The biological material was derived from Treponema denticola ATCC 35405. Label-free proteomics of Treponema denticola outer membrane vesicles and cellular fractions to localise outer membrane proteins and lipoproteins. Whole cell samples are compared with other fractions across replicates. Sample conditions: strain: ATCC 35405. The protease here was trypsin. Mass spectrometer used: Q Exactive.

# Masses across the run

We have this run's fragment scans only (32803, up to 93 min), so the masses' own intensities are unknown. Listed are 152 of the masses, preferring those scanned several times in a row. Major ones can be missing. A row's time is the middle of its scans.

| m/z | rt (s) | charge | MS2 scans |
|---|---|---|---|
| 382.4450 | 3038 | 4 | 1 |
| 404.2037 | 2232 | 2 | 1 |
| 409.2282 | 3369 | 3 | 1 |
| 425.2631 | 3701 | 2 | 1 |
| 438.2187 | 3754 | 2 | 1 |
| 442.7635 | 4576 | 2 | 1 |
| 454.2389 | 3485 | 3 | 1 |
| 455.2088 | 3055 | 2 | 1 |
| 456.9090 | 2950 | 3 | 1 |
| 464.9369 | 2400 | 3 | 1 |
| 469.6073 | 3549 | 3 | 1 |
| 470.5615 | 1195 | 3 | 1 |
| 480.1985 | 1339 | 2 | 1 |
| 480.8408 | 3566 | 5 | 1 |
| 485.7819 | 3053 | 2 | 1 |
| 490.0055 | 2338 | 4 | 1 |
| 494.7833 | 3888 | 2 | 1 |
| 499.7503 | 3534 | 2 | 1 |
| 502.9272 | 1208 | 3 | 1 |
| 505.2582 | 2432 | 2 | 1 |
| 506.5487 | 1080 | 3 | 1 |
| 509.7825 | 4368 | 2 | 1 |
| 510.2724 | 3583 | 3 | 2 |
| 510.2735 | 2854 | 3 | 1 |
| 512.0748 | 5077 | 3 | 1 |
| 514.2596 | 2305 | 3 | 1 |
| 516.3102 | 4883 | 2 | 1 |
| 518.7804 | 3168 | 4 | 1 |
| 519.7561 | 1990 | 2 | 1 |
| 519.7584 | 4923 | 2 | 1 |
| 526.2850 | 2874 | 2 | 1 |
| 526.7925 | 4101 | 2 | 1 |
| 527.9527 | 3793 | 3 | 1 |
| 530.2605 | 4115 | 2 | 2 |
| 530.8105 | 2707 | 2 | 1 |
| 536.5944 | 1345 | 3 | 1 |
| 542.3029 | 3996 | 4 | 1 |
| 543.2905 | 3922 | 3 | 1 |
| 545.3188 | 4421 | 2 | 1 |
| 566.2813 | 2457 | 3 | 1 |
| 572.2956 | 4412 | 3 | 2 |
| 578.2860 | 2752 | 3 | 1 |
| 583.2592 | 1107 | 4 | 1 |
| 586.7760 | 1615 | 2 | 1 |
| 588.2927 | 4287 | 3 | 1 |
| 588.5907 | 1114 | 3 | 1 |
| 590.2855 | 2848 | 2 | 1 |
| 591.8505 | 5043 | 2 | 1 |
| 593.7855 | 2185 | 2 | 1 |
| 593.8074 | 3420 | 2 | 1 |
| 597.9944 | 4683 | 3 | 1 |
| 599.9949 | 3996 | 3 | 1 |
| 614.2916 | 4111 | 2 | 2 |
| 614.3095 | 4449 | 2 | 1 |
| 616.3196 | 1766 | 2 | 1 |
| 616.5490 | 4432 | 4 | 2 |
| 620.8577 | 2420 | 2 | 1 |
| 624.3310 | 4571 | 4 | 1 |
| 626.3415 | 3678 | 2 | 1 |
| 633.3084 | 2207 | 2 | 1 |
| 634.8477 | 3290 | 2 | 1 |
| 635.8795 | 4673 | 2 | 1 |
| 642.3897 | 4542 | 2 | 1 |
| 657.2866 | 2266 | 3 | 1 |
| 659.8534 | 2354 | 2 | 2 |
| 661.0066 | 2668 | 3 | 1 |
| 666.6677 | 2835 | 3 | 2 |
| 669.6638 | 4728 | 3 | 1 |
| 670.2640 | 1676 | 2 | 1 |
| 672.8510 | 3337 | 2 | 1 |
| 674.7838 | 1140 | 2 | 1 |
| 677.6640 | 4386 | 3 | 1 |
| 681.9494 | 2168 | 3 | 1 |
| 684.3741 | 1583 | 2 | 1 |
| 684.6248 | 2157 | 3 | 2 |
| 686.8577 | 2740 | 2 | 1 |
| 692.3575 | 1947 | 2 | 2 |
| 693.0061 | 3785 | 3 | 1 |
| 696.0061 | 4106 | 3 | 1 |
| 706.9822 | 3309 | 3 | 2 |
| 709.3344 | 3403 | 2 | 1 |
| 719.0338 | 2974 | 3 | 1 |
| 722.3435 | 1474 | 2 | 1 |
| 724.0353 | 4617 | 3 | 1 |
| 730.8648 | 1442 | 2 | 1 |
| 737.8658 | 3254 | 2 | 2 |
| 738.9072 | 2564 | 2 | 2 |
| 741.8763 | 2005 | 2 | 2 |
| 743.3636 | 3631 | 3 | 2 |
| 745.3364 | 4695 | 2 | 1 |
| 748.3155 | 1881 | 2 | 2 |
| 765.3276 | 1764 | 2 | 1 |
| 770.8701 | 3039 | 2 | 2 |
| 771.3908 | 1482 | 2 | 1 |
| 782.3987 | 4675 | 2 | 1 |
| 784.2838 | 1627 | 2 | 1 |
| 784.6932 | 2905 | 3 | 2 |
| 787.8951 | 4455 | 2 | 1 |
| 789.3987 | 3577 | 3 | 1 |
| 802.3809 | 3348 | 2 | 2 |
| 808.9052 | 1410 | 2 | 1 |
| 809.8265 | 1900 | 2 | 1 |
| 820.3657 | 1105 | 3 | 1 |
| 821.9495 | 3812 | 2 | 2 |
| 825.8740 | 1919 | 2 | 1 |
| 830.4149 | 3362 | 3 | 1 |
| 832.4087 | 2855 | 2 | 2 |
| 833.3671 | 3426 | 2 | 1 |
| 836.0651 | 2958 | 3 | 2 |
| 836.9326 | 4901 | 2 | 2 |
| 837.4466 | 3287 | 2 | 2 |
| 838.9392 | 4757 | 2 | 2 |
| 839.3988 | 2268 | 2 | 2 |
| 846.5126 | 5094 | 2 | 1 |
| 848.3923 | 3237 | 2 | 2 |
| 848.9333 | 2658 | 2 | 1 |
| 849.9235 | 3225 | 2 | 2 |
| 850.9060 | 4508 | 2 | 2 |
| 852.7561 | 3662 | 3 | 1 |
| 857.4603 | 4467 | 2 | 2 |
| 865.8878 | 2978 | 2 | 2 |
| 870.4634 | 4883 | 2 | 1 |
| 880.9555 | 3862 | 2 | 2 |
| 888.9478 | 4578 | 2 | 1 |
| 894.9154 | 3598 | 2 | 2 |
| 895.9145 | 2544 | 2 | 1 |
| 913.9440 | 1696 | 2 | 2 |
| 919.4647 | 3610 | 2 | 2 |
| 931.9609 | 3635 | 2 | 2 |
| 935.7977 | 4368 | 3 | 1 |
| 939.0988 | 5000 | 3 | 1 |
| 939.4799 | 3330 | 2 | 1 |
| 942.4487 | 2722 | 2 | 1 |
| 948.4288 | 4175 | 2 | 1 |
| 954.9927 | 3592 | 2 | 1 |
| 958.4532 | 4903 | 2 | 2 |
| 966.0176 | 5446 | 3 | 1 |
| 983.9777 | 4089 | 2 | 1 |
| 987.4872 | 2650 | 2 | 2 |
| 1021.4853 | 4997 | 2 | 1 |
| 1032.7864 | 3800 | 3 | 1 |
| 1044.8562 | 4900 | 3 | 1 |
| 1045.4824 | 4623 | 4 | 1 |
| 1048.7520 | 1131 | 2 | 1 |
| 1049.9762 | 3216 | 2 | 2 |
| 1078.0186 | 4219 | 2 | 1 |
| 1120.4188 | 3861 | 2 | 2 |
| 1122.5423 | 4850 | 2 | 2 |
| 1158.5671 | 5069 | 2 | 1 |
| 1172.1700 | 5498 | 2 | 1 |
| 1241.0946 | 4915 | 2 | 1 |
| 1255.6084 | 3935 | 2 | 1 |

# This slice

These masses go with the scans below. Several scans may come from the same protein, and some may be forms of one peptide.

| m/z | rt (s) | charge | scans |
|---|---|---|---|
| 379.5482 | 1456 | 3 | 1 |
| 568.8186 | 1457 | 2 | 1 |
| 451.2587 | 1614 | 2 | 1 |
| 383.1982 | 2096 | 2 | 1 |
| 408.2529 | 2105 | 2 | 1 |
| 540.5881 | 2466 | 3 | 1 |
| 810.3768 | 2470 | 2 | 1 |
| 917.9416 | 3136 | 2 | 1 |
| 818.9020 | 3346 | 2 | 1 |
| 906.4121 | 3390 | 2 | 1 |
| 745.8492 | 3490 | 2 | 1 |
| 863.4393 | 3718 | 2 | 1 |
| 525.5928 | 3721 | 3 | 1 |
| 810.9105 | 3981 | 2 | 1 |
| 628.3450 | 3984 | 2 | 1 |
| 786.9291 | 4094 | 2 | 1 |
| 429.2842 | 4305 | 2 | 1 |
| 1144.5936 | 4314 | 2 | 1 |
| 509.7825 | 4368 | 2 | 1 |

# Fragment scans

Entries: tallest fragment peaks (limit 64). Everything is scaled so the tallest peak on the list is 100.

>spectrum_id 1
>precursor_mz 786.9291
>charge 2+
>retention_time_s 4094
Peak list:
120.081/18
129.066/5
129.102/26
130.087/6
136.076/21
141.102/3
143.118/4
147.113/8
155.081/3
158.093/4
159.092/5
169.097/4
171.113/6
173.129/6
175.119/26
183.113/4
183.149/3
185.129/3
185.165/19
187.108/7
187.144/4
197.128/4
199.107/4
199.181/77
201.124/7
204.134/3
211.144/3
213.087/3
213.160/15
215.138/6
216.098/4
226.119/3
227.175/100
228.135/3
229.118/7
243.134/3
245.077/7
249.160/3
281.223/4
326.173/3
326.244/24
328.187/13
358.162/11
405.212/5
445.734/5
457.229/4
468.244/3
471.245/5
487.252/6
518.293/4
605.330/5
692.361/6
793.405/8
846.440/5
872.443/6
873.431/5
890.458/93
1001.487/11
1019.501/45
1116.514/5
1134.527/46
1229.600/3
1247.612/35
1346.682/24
Rank 1: LIVLDEPTSSLTER - 99%
Matched peaks: 175.119 (y1); 405.212 (y3); 518.293 (y4); 605.330 (y5); 692.361 (y6); 793.405 (y7); 890.458 (y8); 445.734 (y8^2+); 1019.501 (y9); 1134.527 (y10); 1247.612 (y11); 1346.682 (y12); 227.175 (b2); 326.244 (b3); 158.093 (y1-NH3); 872.443 (y8-H2O); 873.431 (y8-NH3); 1001.487 (y9-H2O); 1116.514 (y10-H2O); 1229.600 (y11-H2O); 199.181 (a2); 171.113 (int(PT-CO)); 173.129 (int(SL-CO)); 183.113 (int(SL-H2O)); 185.165 (int(IV-CO)); 187.144 (int(LT-CO)); 197.128 (int(LT-H2O)); 199.107 (int(PT)); 201.124 (int(SL)); 213.160 (int(IV)); 215.138 (int(LT)); 229.118 (int(LD)); 245.077 (int(DE)); 328.187 (int(VLD)); 358.162 (int(LDE)); 457.229 (int(VLDE))

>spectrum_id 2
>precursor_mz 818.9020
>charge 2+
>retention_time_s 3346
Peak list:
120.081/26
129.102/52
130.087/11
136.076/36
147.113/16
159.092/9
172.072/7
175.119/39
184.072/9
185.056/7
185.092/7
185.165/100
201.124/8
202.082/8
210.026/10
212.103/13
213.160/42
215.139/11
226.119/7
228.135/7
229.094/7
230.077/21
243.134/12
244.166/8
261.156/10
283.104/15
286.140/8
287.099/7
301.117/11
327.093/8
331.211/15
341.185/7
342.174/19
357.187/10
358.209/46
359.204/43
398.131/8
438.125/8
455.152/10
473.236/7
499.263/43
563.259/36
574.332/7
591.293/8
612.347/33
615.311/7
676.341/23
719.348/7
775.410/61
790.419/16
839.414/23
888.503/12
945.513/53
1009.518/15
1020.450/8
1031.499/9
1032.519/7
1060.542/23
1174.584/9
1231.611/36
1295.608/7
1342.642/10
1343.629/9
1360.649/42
Rank 1: VIEGNDGLYIGM(+15.99)PSR - 99%
Matched peaks: 175.119 (y1); 359.204 (y3); 563.259 (y5); 676.341 (y6); 839.414 (y7); 1009.518 (y9); 1295.608 (y12); 213.160 (b2); 342.174 (y3-NH3); 499.263 (y5-CH4SO); 612.347 (y6-CH4SO); 775.410 (y7-CH4SO); 945.513 (y9-CH4SO); 1060.542 (y10-CH4SO); 1174.584 (y11-CH4SO); 1231.611 (y12-CH4SO); 1360.649 (y13-CH4SO); 185.165 (a2); 283.104 (int(EGN-H2O)); 286.140 (int(DGL)); 287.099 (int(GND)); 301.117 (int(EGN)); 136.076 (Y immonium)

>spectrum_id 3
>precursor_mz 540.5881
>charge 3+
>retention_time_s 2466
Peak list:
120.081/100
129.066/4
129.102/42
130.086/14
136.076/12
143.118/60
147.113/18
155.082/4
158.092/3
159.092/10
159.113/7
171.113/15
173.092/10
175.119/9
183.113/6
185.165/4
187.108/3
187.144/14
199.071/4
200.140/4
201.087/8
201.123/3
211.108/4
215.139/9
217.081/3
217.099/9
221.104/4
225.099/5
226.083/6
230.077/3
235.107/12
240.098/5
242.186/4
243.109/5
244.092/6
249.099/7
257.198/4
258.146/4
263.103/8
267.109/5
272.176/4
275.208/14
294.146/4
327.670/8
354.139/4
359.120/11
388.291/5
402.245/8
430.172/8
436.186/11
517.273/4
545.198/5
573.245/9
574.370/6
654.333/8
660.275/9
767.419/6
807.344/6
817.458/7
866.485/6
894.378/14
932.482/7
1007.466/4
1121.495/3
Rank 1: GIAEQNLSFSHC(+57.02)EK - 99%
Matched peaks: 147.113 (y1); 436.186 (y3); 573.245 (y4); 660.275 (y5); 807.344 (y6); 894.378 (y7); 1007.466 (y8); 1121.495 (y9); 171.113 (b2); 129.102 (y1-H2O); 130.086 (y1-NH3); 258.146 (y2-H2O); 143.118 (a2); 173.092 (int(AE-CO)); 183.113 (int(LS-H2O)); 201.087 (int(AE)); 201.123 (int(LS)); 217.099 (int(SF-H2O)); 225.099 (int(SH)); 235.107 (int(SF)); 243.109 (int(QN)); 120.081 (F immonium)

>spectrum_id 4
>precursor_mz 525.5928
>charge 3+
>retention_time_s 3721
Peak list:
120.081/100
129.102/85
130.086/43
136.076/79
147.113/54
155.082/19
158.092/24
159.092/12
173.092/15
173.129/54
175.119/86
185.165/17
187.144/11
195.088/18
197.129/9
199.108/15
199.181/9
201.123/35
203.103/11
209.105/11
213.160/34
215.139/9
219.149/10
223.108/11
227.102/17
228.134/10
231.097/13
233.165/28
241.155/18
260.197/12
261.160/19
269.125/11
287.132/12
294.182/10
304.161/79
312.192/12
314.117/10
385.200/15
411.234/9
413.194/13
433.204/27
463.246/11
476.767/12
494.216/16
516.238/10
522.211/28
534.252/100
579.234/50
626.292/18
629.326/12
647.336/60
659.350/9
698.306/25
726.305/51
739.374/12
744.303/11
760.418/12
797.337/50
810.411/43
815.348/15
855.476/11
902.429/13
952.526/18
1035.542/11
Rank 1: EAMAHGFALLTEER - 99%
Matched peaks: 175.119 (y1); 304.161 (y2); 433.204 (y3); 534.252 (y4); 647.336 (y5); 760.418 (y6); 1035.542 (y9); 815.348 (b8); 158.092 (y1-NH3); 287.132 (y2-NH3); 516.238 (y4-H2O); 629.326 (y5-H2O); 314.117 (b3-H2O); 522.211 (b5-H2O); 579.234 (b6-H2O); 726.305 (b7-H2O); 797.337 (b8-H2O); 173.092 (a2); 187.144 (int(LT-CO)); 195.088 (int(HG)); 197.129 (int(LT-H2O)); 203.103 (int(TE-CO)); 209.105 (int(AH)); 215.139 (int(LT)); 231.097 (int(TE)); 413.194 (int(AHGF)); 120.081 (F immonium)

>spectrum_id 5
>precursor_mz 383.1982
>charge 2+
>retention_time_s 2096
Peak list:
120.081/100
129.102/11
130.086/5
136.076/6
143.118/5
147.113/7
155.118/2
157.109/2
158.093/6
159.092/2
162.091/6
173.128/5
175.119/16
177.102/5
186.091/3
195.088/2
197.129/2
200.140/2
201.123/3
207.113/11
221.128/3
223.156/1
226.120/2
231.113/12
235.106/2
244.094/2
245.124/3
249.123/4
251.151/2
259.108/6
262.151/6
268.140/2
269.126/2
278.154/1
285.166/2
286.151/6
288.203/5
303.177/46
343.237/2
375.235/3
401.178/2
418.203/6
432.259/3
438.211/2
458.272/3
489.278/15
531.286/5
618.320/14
Rank 1: EFGGLSR - 98%
Matched peaks: 175.119 (y1); 262.151 (y2); 375.235 (y3); 432.259 (y4); 489.278 (y5); 157.109 (y1-H2O); 158.093 (y1-NH3); 245.124 (y2-NH3); 259.108 (b2-H2O); 249.123 (a2); 173.128 (int(LS-CO)); 201.123 (int(LS)); 120.081 (F immonium)

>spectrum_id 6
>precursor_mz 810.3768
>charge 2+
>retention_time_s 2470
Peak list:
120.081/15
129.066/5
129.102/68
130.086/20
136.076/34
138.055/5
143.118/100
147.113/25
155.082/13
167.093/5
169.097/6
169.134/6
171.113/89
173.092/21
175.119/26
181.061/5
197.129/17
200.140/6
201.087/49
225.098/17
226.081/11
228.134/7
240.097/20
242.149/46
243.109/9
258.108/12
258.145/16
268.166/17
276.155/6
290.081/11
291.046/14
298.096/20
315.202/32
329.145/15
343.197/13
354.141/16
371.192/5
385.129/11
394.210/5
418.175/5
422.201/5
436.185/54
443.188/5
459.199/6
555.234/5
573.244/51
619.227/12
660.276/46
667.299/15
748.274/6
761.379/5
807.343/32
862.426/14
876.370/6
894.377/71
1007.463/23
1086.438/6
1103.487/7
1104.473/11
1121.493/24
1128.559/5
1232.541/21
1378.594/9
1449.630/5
Same neutral mass as scan 3, at another charge and at about the same time. Recurring here: that scan's y1, y3, y4, y5, y6, y7, y8 and y9.
Rank 1: GIAEQNLSFSHC(+57.02)EK - 99%
Matched peaks: 147.113 (y1); 276.155 (y2); 436.185 (y3); 573.244 (y4); 660.276 (y5); 807.343 (y6); 894.377 (y7); 1007.463 (y8); 1121.493 (y9); 1378.594 (y11); 1449.630 (y12); 171.113 (b2); 242.149 (b3); 371.192 (b4); 129.102 (y1-H2O); 130.086 (y1-NH3); 258.145 (y2-H2O); 418.175 (y3-H2O); 555.234 (y4-H2O); 876.370 (y7-H2O); 1103.487 (y9-H2O); 1104.473 (y9-NH3); 1232.541 (y10-NH3); 143.118 (a2); 343.197 (a4); 173.092 (int(AE-CO)); 200.140 (int(NL-CO)); 201.087 (int(AE)); 225.098 (int(SH)); 228.134 (int(NL)); 240.097 (int(EQ-H2O)); 243.109 (int(QN)); 258.108 (int(EQ)); 290.081 (int(C(+57.02)E)); 298.096 (int(HC(+57.02))); 329.145 (int(AEQ)); 385.129 (int(SHC(+57.02))); 443.188 (int(AEQN)); 459.199 (int(SFSH)); 120.081 (F immonium)

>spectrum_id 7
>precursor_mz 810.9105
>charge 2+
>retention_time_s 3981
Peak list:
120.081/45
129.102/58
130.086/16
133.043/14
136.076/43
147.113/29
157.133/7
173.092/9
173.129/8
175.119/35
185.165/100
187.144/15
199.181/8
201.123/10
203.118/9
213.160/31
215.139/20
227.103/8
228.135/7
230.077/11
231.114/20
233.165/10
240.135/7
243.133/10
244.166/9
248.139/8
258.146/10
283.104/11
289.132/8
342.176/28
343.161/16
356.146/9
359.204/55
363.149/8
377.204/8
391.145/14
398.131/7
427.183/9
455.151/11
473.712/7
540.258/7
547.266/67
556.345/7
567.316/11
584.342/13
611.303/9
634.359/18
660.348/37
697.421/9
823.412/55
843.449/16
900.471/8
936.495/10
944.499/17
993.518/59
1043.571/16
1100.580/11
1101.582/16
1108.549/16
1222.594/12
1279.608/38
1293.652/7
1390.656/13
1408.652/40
Relative to scan 2, the neutral mass is about 15.98 Da lighter. Shared peaks include that scan's b2, y1 and y3. Moved by the same mass: that scan's y5 to 547.266, y6 to 660.348, y7 to 823.412, y9 to 993.518, y12 to 1279.608.
Rank 1: VIEGNDGLYIGMPSR - 90%
Matched peaks: 175.119 (y1); 359.204 (y3); 547.266 (y5); 660.348 (y6); 823.412 (y7); 936.495 (y8); 993.518 (y9); 1108.549 (y10); 1222.594 (y11); 1279.608 (y12); 1408.652 (y13); 213.160 (b2); 342.176 (y3-NH3); 185.165 (a2); 215.139 (int(IE-CO)); 230.077 (int(ND)); 243.133 (int(IE)); 136.076 (Y immonium)

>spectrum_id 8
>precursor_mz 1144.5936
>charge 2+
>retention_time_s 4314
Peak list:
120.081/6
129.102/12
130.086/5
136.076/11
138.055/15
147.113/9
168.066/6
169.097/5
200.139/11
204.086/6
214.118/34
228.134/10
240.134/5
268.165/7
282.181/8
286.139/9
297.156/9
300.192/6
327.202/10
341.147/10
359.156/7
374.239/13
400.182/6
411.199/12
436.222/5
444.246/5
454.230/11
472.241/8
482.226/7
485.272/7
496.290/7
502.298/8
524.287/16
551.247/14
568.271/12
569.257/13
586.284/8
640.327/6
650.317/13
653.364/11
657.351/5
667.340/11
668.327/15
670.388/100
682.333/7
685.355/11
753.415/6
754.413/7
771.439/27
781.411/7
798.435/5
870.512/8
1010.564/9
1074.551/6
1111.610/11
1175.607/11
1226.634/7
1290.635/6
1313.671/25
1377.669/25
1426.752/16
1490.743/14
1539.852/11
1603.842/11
Rank 1: VNIGDSVIISDTGM(+15.99)VTPAQNIK - 98%
Matched peaks: 147.113 (y1); 374.239 (y3); 502.298 (y4); 670.388 (y6); 771.439 (y7); 870.512 (y8); 1074.551 (y10); 1175.607 (y11); 1290.635 (y12); 1377.669 (y13); 1490.743 (y14); 1603.842 (y15); 214.118 (b2); 327.202 (b3); 586.284 (b6); 685.355 (b7); 798.435 (b8); 129.102 (y1-H2O); 130.086 (y1-NH3); 485.272 (y4-NH3); 653.364 (y6-NH3); 753.415 (y7-H2O); 754.413 (y7-NH3); 1010.564 (y10-CH4SO); 1111.610 (y11-CH4SO); 1226.634 (y12-CH4SO); 1313.671 (y13-CH4SO); 1426.752 (y14-CH4SO); 482.226 (b5-NH3); 568.271 (b6-H2O); 569.257 (b6-NH3); 667.340 (b7-H2O); 668.327 (b7-NH3); 781.411 (b8-NH3); 169.097 (int(PA)); 200.139 (int(NI-CO)); 228.134 (int(NI)); 282.181 (int(SVI-H2O)); 286.139 (int(IGD)); 297.156 (int(PAQ)); 300.192 (int(SVI)); 359.156 (int(GDSV)); 400.182 (int(NIGD)); 411.199 (int(PAQN)); 524.287 (int(PAQNI))

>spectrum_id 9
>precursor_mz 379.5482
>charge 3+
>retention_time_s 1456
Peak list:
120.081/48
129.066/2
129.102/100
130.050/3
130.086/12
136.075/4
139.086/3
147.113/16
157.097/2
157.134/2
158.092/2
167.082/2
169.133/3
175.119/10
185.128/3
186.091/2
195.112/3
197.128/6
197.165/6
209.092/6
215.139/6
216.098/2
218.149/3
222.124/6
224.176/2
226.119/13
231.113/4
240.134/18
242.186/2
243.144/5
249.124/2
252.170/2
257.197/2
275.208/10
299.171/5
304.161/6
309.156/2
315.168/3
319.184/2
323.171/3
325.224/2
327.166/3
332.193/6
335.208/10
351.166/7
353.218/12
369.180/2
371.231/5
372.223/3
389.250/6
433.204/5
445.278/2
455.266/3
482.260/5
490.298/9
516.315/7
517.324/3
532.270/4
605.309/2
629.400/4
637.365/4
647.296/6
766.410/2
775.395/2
Rank 1: EKIEFTNKK - 99%
Matched peaks: 147.113 (y1); 275.208 (y2); 389.250 (y3); 490.298 (y4); 637.365 (y5); 319.184 (y5^2+); 766.410 (y6); 371.231 (b3); 129.102 (y1-H2O); 130.086 (y1-NH3); 257.197 (y2-H2O); 372.223 (y3-NH3); 240.134 (b2-H2O); 353.218 (b3-H2O); 482.260 (b4-H2O); 315.168 (b5-H2O^2+); 120.081 (F immonium)

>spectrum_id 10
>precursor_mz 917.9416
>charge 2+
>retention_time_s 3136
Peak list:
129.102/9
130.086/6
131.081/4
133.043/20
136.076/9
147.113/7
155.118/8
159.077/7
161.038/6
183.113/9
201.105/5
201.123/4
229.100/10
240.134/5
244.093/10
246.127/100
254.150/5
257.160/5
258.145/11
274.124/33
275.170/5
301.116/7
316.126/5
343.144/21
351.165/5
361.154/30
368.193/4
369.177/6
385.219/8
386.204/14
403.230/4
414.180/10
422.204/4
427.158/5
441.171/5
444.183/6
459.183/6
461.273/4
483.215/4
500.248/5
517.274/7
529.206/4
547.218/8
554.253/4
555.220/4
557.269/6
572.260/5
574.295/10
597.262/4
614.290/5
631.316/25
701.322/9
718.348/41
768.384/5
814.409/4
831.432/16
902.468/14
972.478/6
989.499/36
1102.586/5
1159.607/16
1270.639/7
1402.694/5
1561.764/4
Rank 1: C(+57.02)LSADQGISALSGGNQQK picked at isotope +1 - 99%
Matched peaks: 147.113 (y1); 275.170 (y2); 403.230 (y3); 517.274 (y4); 574.295 (y5); 631.316 (y6); 718.348 (y7); 831.432 (y8); 902.468 (y9); 989.499 (y10); 1102.586 (y11); 1159.607 (y12); 1402.694 (y14); 274.124 (b2); 361.154 (b3); 547.218 (b5); 129.102 (y1-H2O); 130.086 (y1-NH3); 257.160 (y2-H2O); 258.145 (y2-NH3); 385.219 (y3-H2O); 386.204 (y3-NH3); 500.248 (y4-NH3); 557.269 (y5-NH3); 614.290 (y6-NH3); 701.322 (y7-NH3); 814.409 (y8-NH3); 972.478 (y10-NH3); 1270.639 (y13-NH3); 343.144 (b3-H2O); 414.180 (b4-H2O); 529.206 (b5-H2O); 133.043 (a1); 246.127 (a2); 131.081 (int(SA-CO)); 159.077 (int(SA)); 183.113 (int(LS-H2O)); 201.123 (int(LS)); 244.093 (int(DQ)); 301.116 (int(DQG)); 316.126 (int(SGGN))

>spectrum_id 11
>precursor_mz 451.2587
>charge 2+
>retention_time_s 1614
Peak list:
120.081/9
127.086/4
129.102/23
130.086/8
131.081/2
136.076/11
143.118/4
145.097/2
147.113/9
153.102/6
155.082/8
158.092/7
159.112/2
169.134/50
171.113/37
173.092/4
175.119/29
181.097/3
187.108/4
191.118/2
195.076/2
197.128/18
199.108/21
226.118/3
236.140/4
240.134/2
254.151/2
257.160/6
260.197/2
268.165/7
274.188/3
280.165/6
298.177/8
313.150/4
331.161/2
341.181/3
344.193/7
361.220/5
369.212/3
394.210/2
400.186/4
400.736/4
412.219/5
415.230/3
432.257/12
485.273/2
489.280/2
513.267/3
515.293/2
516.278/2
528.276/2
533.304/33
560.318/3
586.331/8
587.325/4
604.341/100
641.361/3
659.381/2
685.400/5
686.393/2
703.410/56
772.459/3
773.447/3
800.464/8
Rank 1: TPVATASVR - 99%
Matched peaks: 175.119 (y1); 274.188 (y2); 361.220 (y3); 432.257 (y4); 533.304 (y5); 604.341 (y6); 703.410 (y7); 800.464 (y8); 400.736 (y8^2+); 199.108 (b2); 298.177 (b3); 369.212 (b4); 158.092 (y1-NH3); 257.160 (y2-NH3); 344.193 (y3-NH3); 415.230 (y4-NH3); 515.293 (y5-H2O); 516.278 (y5-NH3); 586.331 (y6-H2O); 685.400 (y7-H2O); 181.097 (b2-H2O); 280.165 (b3-H2O); 171.113 (a2); 145.097 (int(AT-CO)); 155.082 (int(AT-H2O)); 159.112 (int(SV-CO)); 169.134 (int(PV-CO)); 173.092 (int(AT)); 187.108 (int(SV)); 197.128 (int(PV)); 268.165 (int(PVA)); 331.161 (int(ATAS))

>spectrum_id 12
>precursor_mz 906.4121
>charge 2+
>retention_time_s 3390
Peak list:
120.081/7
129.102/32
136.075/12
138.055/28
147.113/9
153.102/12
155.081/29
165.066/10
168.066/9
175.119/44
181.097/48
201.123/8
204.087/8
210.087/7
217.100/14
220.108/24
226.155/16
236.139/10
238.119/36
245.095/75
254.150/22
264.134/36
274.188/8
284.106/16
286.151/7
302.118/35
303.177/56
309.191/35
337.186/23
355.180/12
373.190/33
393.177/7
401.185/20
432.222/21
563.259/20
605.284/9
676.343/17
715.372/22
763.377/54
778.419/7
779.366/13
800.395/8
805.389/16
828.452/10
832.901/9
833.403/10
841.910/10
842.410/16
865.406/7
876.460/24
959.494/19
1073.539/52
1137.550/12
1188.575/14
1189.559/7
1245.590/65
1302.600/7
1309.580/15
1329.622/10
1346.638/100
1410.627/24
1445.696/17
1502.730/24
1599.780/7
Rank 1: not identified

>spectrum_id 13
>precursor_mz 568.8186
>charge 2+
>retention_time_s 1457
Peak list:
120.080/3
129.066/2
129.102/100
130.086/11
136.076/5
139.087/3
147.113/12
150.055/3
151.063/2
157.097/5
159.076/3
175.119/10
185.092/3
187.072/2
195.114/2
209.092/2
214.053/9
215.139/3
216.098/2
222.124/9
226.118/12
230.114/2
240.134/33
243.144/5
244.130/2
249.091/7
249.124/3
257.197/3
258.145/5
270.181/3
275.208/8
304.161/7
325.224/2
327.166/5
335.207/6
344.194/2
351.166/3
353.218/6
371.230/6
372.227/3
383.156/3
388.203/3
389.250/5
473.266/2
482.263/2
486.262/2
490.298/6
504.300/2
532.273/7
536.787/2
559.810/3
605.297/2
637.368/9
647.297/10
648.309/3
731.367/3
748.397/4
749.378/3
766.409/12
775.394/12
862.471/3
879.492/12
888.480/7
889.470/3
The same neutral mass as scan 9, in a different charge state and at about the same time. Shared peaks include that scan's b3, y1, y2, y3, y4, y5 and y6.
Rank 1: EKIEFTNKK - 99%
Matched peaks: 147.113 (y1); 275.208 (y2); 389.250 (y3); 490.298 (y4); 637.368 (y5); 766.409 (y6); 879.492 (y7); 504.300 (y8^2+); 258.145 (b2); 371.230 (b3); 748.397 (b6); 129.102 (y1-H2O); 130.086 (y1-NH3); 257.197 (y2-H2O); 372.227 (y3-NH3); 473.266 (y4-NH3); 749.378 (y6-NH3); 862.471 (y7-NH3); 240.134 (b2-H2O); 353.218 (b3-H2O); 482.263 (b4-H2O); 731.367 (b6-NH3); 559.810 (precursor-H2O^2+); 344.194 (int(TNK)); 120.080 (F immonium)

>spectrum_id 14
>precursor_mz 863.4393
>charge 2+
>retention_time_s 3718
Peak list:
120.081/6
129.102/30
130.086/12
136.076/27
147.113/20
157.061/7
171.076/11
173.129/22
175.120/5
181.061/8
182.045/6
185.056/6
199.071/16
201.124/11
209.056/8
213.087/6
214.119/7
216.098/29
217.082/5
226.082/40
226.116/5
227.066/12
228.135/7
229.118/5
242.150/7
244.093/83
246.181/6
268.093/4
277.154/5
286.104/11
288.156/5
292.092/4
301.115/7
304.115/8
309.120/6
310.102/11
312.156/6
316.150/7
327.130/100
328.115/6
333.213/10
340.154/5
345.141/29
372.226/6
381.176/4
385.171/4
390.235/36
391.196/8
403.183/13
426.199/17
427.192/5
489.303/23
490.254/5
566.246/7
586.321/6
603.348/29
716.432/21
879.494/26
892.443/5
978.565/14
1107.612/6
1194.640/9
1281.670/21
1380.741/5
Rank 1: NETVSSEVYLNVGSVK picked at isotope +1 - 99%
Matched peaks: 147.113 (y1); 246.181 (y2); 333.213 (y3); 390.235 (y4); 489.303 (y5); 603.348 (y6); 716.432 (y7); 879.494 (y8); 978.565 (y9); 1107.612 (y10); 1194.640 (y11); 1281.670 (y12); 1380.741 (y13); 244.093 (b2); 345.141 (b3); 129.102 (y1-H2O); 130.086 (y1-NH3); 372.226 (y4-H2O); 586.321 (y6-NH3); 226.082 (b2-H2O); 227.066 (b2-NH3); 327.130 (b3-H2O); 328.115 (b3-NH3); 426.199 (b4-H2O); 216.098 (a2); 173.129 (int(TV-CO)); 199.071 (int(SE-H2O)); 201.124 (int(TV)); 214.119 (int(NV)); 217.082 (int(SE)); 228.135 (int(LN)); 229.118 (int(EV)); 277.154 (int(YL)); 286.104 (int(SSE-H2O)); 288.156 (int(TVS)); 304.115 (int(SSE)); 316.150 (int(SEV)); 391.196 (int(YLN)); 403.183 (int(VSSE)); 136.076 (Y immonium)

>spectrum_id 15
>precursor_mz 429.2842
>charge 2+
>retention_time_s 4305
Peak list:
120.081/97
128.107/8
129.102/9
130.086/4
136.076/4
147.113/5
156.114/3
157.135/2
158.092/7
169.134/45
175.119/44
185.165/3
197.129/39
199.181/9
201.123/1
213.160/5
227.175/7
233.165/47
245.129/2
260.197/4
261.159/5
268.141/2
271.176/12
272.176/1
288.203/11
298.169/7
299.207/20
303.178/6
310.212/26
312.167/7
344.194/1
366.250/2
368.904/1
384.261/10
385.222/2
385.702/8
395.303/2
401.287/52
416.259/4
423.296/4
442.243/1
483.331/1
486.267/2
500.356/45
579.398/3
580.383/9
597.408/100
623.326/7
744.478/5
Rank 1: IFPVLIR - 99%
Matched peaks: 175.119 (y1); 288.203 (y2); 401.287 (y3); 500.356 (y4); 597.408 (y5); 299.207 (y5^2+); 744.478 (y6); 261.159 (b2); 158.092 (y1-NH3); 271.176 (y2-NH3); 384.261 (y3-NH3); 483.331 (y4-NH3); 580.383 (y5-NH3); 233.165 (a2); 169.134 (int(PV-CO)); 185.165 (int(VL-CO)); 197.129 (int(PV)); 199.181 (int(LI-CO)); 213.160 (int(VL)); 227.175 (int(LI)); 245.129 (int(FP)); 310.212 (int(PVL)); 423.296 (int(PVLI)); 120.081 (F immonium)

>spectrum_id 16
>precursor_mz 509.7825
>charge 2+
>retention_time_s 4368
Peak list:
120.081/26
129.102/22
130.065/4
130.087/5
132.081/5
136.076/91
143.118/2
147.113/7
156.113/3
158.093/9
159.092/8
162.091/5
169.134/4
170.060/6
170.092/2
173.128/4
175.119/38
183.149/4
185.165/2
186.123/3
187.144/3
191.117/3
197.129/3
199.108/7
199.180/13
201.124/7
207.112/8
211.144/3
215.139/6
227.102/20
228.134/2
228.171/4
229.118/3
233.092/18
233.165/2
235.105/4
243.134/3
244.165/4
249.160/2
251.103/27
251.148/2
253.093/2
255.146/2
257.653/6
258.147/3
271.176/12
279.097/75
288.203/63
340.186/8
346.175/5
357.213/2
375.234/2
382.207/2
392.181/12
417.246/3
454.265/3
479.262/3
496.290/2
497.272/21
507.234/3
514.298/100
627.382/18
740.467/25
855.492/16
Rank 1: YDLIPELR - 99%
Matched peaks: 175.119 (y1); 288.203 (y2); 417.246 (y3); 514.298 (y4); 257.653 (y4^2+); 627.382 (y5); 740.467 (y6); 855.492 (y7); 279.097 (b2); 392.181 (b3); 158.093 (y1-NH3); 271.176 (y2-NH3); 496.290 (y4-H2O); 497.272 (y4-NH3); 251.103 (a2); 183.149 (int(IP-CO)); 199.108 (int(PE-CO)); 201.124 (int(DL-CO)); 211.144 (int(IP)); 215.139 (int(EL-CO)); 227.102 (int(PE)); 229.118 (int(DL)); 243.134 (int(EL)); 340.186 (int(IPE)); 136.076 (Y immonium)

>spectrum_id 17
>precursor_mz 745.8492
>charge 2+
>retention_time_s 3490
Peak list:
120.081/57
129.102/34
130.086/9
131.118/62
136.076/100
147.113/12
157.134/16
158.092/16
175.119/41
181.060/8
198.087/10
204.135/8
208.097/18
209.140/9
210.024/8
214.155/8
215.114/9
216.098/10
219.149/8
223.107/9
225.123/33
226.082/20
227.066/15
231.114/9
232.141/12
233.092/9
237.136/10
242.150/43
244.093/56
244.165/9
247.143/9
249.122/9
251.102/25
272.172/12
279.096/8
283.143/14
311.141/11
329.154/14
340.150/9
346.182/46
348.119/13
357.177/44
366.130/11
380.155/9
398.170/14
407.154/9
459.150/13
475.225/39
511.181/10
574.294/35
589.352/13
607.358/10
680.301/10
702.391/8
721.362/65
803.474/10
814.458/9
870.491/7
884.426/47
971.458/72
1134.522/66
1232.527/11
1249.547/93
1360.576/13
Rank 1: IQDYSYFVENGR - 99%
Matched peaks: 175.119 (y1); 232.141 (y2); 346.182 (y3); 475.225 (y4); 574.294 (y5); 721.362 (y6); 884.426 (y7); 971.458 (y8); 1134.522 (y9); 1249.547 (y10); 242.150 (b2); 357.177 (b3); 158.092 (y1-NH3); 215.114 (y2-NH3); 329.154 (y3-NH3); 1232.527 (y10-NH3); 1360.576 (y11-NH3); 680.301 (y11-H2O^2+); 225.123 (b2-NH3); 340.150 (b3-NH3); 214.155 (a2); 216.098 (int(QD-CO)); 219.149 (int(FV-CO)); 223.107 (int(YS-CO)); 233.092 (int(YS-H2O)); 244.093 (int(QD)); 247.143 (int(FV)); 251.102 (int(YS)); 279.096 (int(DY)); 283.143 (int(YF-CO)); 311.141 (int(YF)); 348.119 (int(DYS-H2O)); 366.130 (int(DYS)); 398.170 (int(SYF)); 407.154 (int(QDY)); 120.081 (F immonium); 136.076 (Y immonium)

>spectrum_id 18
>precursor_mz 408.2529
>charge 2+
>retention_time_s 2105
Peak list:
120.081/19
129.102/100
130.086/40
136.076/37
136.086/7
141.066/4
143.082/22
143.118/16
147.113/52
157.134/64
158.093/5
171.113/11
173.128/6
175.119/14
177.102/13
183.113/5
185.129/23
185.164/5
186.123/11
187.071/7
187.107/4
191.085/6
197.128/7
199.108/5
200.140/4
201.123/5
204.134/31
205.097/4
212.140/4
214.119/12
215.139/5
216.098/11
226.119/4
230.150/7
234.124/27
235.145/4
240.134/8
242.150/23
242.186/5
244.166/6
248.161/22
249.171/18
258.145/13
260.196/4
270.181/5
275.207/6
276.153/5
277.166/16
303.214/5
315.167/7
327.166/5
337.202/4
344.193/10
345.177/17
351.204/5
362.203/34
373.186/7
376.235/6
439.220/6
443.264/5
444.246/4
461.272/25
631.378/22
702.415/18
Rank 1: LAGIVNTK - 99%
Matched peaks: 147.113 (y1); 248.161 (y2); 362.203 (y3); 461.272 (y4); 631.378 (y6); 702.415 (y7); 185.129 (b2); 242.150 (b3); 129.102 (y1-H2O); 130.086 (y1-NH3); 230.150 (y2-H2O); 344.193 (y3-H2O); 345.177 (y3-NH3); 443.264 (y4-H2O); 444.246 (y4-NH3); 157.134 (a2); 143.118 (int(GI-CO)); 171.113 (int(GI)); 186.123 (int(VN-CO)); 214.119 (int(VN)); 216.098 (int(NT)); 270.181 (int(GIV)); 315.167 (int(VNT))

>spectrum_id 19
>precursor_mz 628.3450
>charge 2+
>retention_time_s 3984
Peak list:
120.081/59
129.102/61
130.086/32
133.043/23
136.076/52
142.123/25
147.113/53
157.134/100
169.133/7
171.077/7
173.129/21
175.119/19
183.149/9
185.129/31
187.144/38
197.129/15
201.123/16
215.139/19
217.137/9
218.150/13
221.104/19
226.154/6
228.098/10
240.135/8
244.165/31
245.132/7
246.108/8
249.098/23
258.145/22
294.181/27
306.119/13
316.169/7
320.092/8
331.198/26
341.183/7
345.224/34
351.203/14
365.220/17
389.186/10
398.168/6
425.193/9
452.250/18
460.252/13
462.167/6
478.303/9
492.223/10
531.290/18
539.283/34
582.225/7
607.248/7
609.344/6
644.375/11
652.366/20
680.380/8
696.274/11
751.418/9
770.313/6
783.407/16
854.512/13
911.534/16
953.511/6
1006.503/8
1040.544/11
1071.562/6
Rank 1: ITSGLMISTGFK picked at isotope +1 - 99%
Matched peaks: 147.113 (y1); 294.181 (y2); 351.203 (y3); 452.250 (y4); 539.283 (y5); 652.366 (y6); 783.407 (y7); 953.511 (y9); 1040.544 (y10); 215.139 (b2); 129.102 (y1-H2O); 130.086 (y1-NH3); 197.129 (b2-H2O); 341.183 (b4-H2O); 187.144 (a2); 228.098 (int(TSG-H2O)); 240.135 (int(SGL-H2O)); 246.108 (int(TSG)); 258.145 (int(SGL)); 389.186 (int(SGLM)); 120.081 (F immonium)

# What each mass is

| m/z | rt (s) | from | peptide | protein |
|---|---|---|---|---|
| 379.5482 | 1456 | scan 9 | EKIEFTNKK | Conserved domain protein (Q73RG7) |
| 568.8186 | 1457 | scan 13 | EKIEFTNKK | Conserved domain protein (Q73RG7) |
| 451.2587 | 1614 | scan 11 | TPVATASVR | FecR protein domain-containing protein (Q73N32) |
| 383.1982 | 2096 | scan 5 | EFGGLSR | Conserved domain protein (Q73RG7) |
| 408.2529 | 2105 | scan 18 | LAGIVNTK | mglA |
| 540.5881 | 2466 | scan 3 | GIAEQNLSFSHC(+57.02)EK | Conserved domain protein (Q73RG7) |
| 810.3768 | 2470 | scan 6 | GIAEQNLSFSHC(+57.02)EK | Conserved domain protein (Q73RG7) |
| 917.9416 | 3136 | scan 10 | C(+57.02)LSADQGISALSGGNQQK picked at isotope +1 | mglA |
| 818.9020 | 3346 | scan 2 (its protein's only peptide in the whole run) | VIEGNDGLYIGM(+15.99)PSR | spoVG (rests on one peptide) |
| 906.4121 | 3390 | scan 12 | unknown | - |
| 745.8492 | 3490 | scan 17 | IQDYSYFVENGR | Conserved domain protein (Q73RG7) |
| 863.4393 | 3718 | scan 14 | NETVSSEVYLNVGSVK picked at isotope +1 | FecR protein domain-containing protein (Q73N32) |
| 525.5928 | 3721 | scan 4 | EAMAHGFALLTEER | mglA |
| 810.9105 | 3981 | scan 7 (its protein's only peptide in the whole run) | VIEGNDGLYIGMPSR | spoVG (rests on one peptide) |
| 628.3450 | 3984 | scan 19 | ITSGLMISTGFK picked at isotope +1 | FecR protein domain-containing protein (Q73N32) |
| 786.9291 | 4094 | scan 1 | LIVLDEPTSSLTER | mglA |
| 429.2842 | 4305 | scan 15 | IFPVLIR | Conserved domain protein (Q73RG7) |
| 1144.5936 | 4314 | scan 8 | VNIGDSVIISDTGM(+15.99)VTPAQNIK | FecR protein domain-containing protein (Q73N32) |
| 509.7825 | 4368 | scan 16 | YDLIPELR | Conserved domain protein (Q73RG7) |

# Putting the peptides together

- Scans 1, 4, 10 and 18: 4 peptides of Galactose/methyl galactoside import ATP-binding protein MglA (mglA, Q73KK2). These scans cover residues 162-175, 326-339, 388-405 and 475-482 of its 497 residues.
- Scans 3, 5, 6, 9, 13, 15, 16 and 17: 6 peptides of Conserved domain protein (TDE_0121, Q73RG7). These scans cover residues 5-13, 107-113, 188-216 and 312-323 of its 521 residues.
- Scans 8, 11, 14 and 19: 4 peptides of FecR protein domain-containing protein (TDE_1324, Q73N32). These scans cover residues 49-60, 89-104, 121-129 and 160-181 of its 231 residues.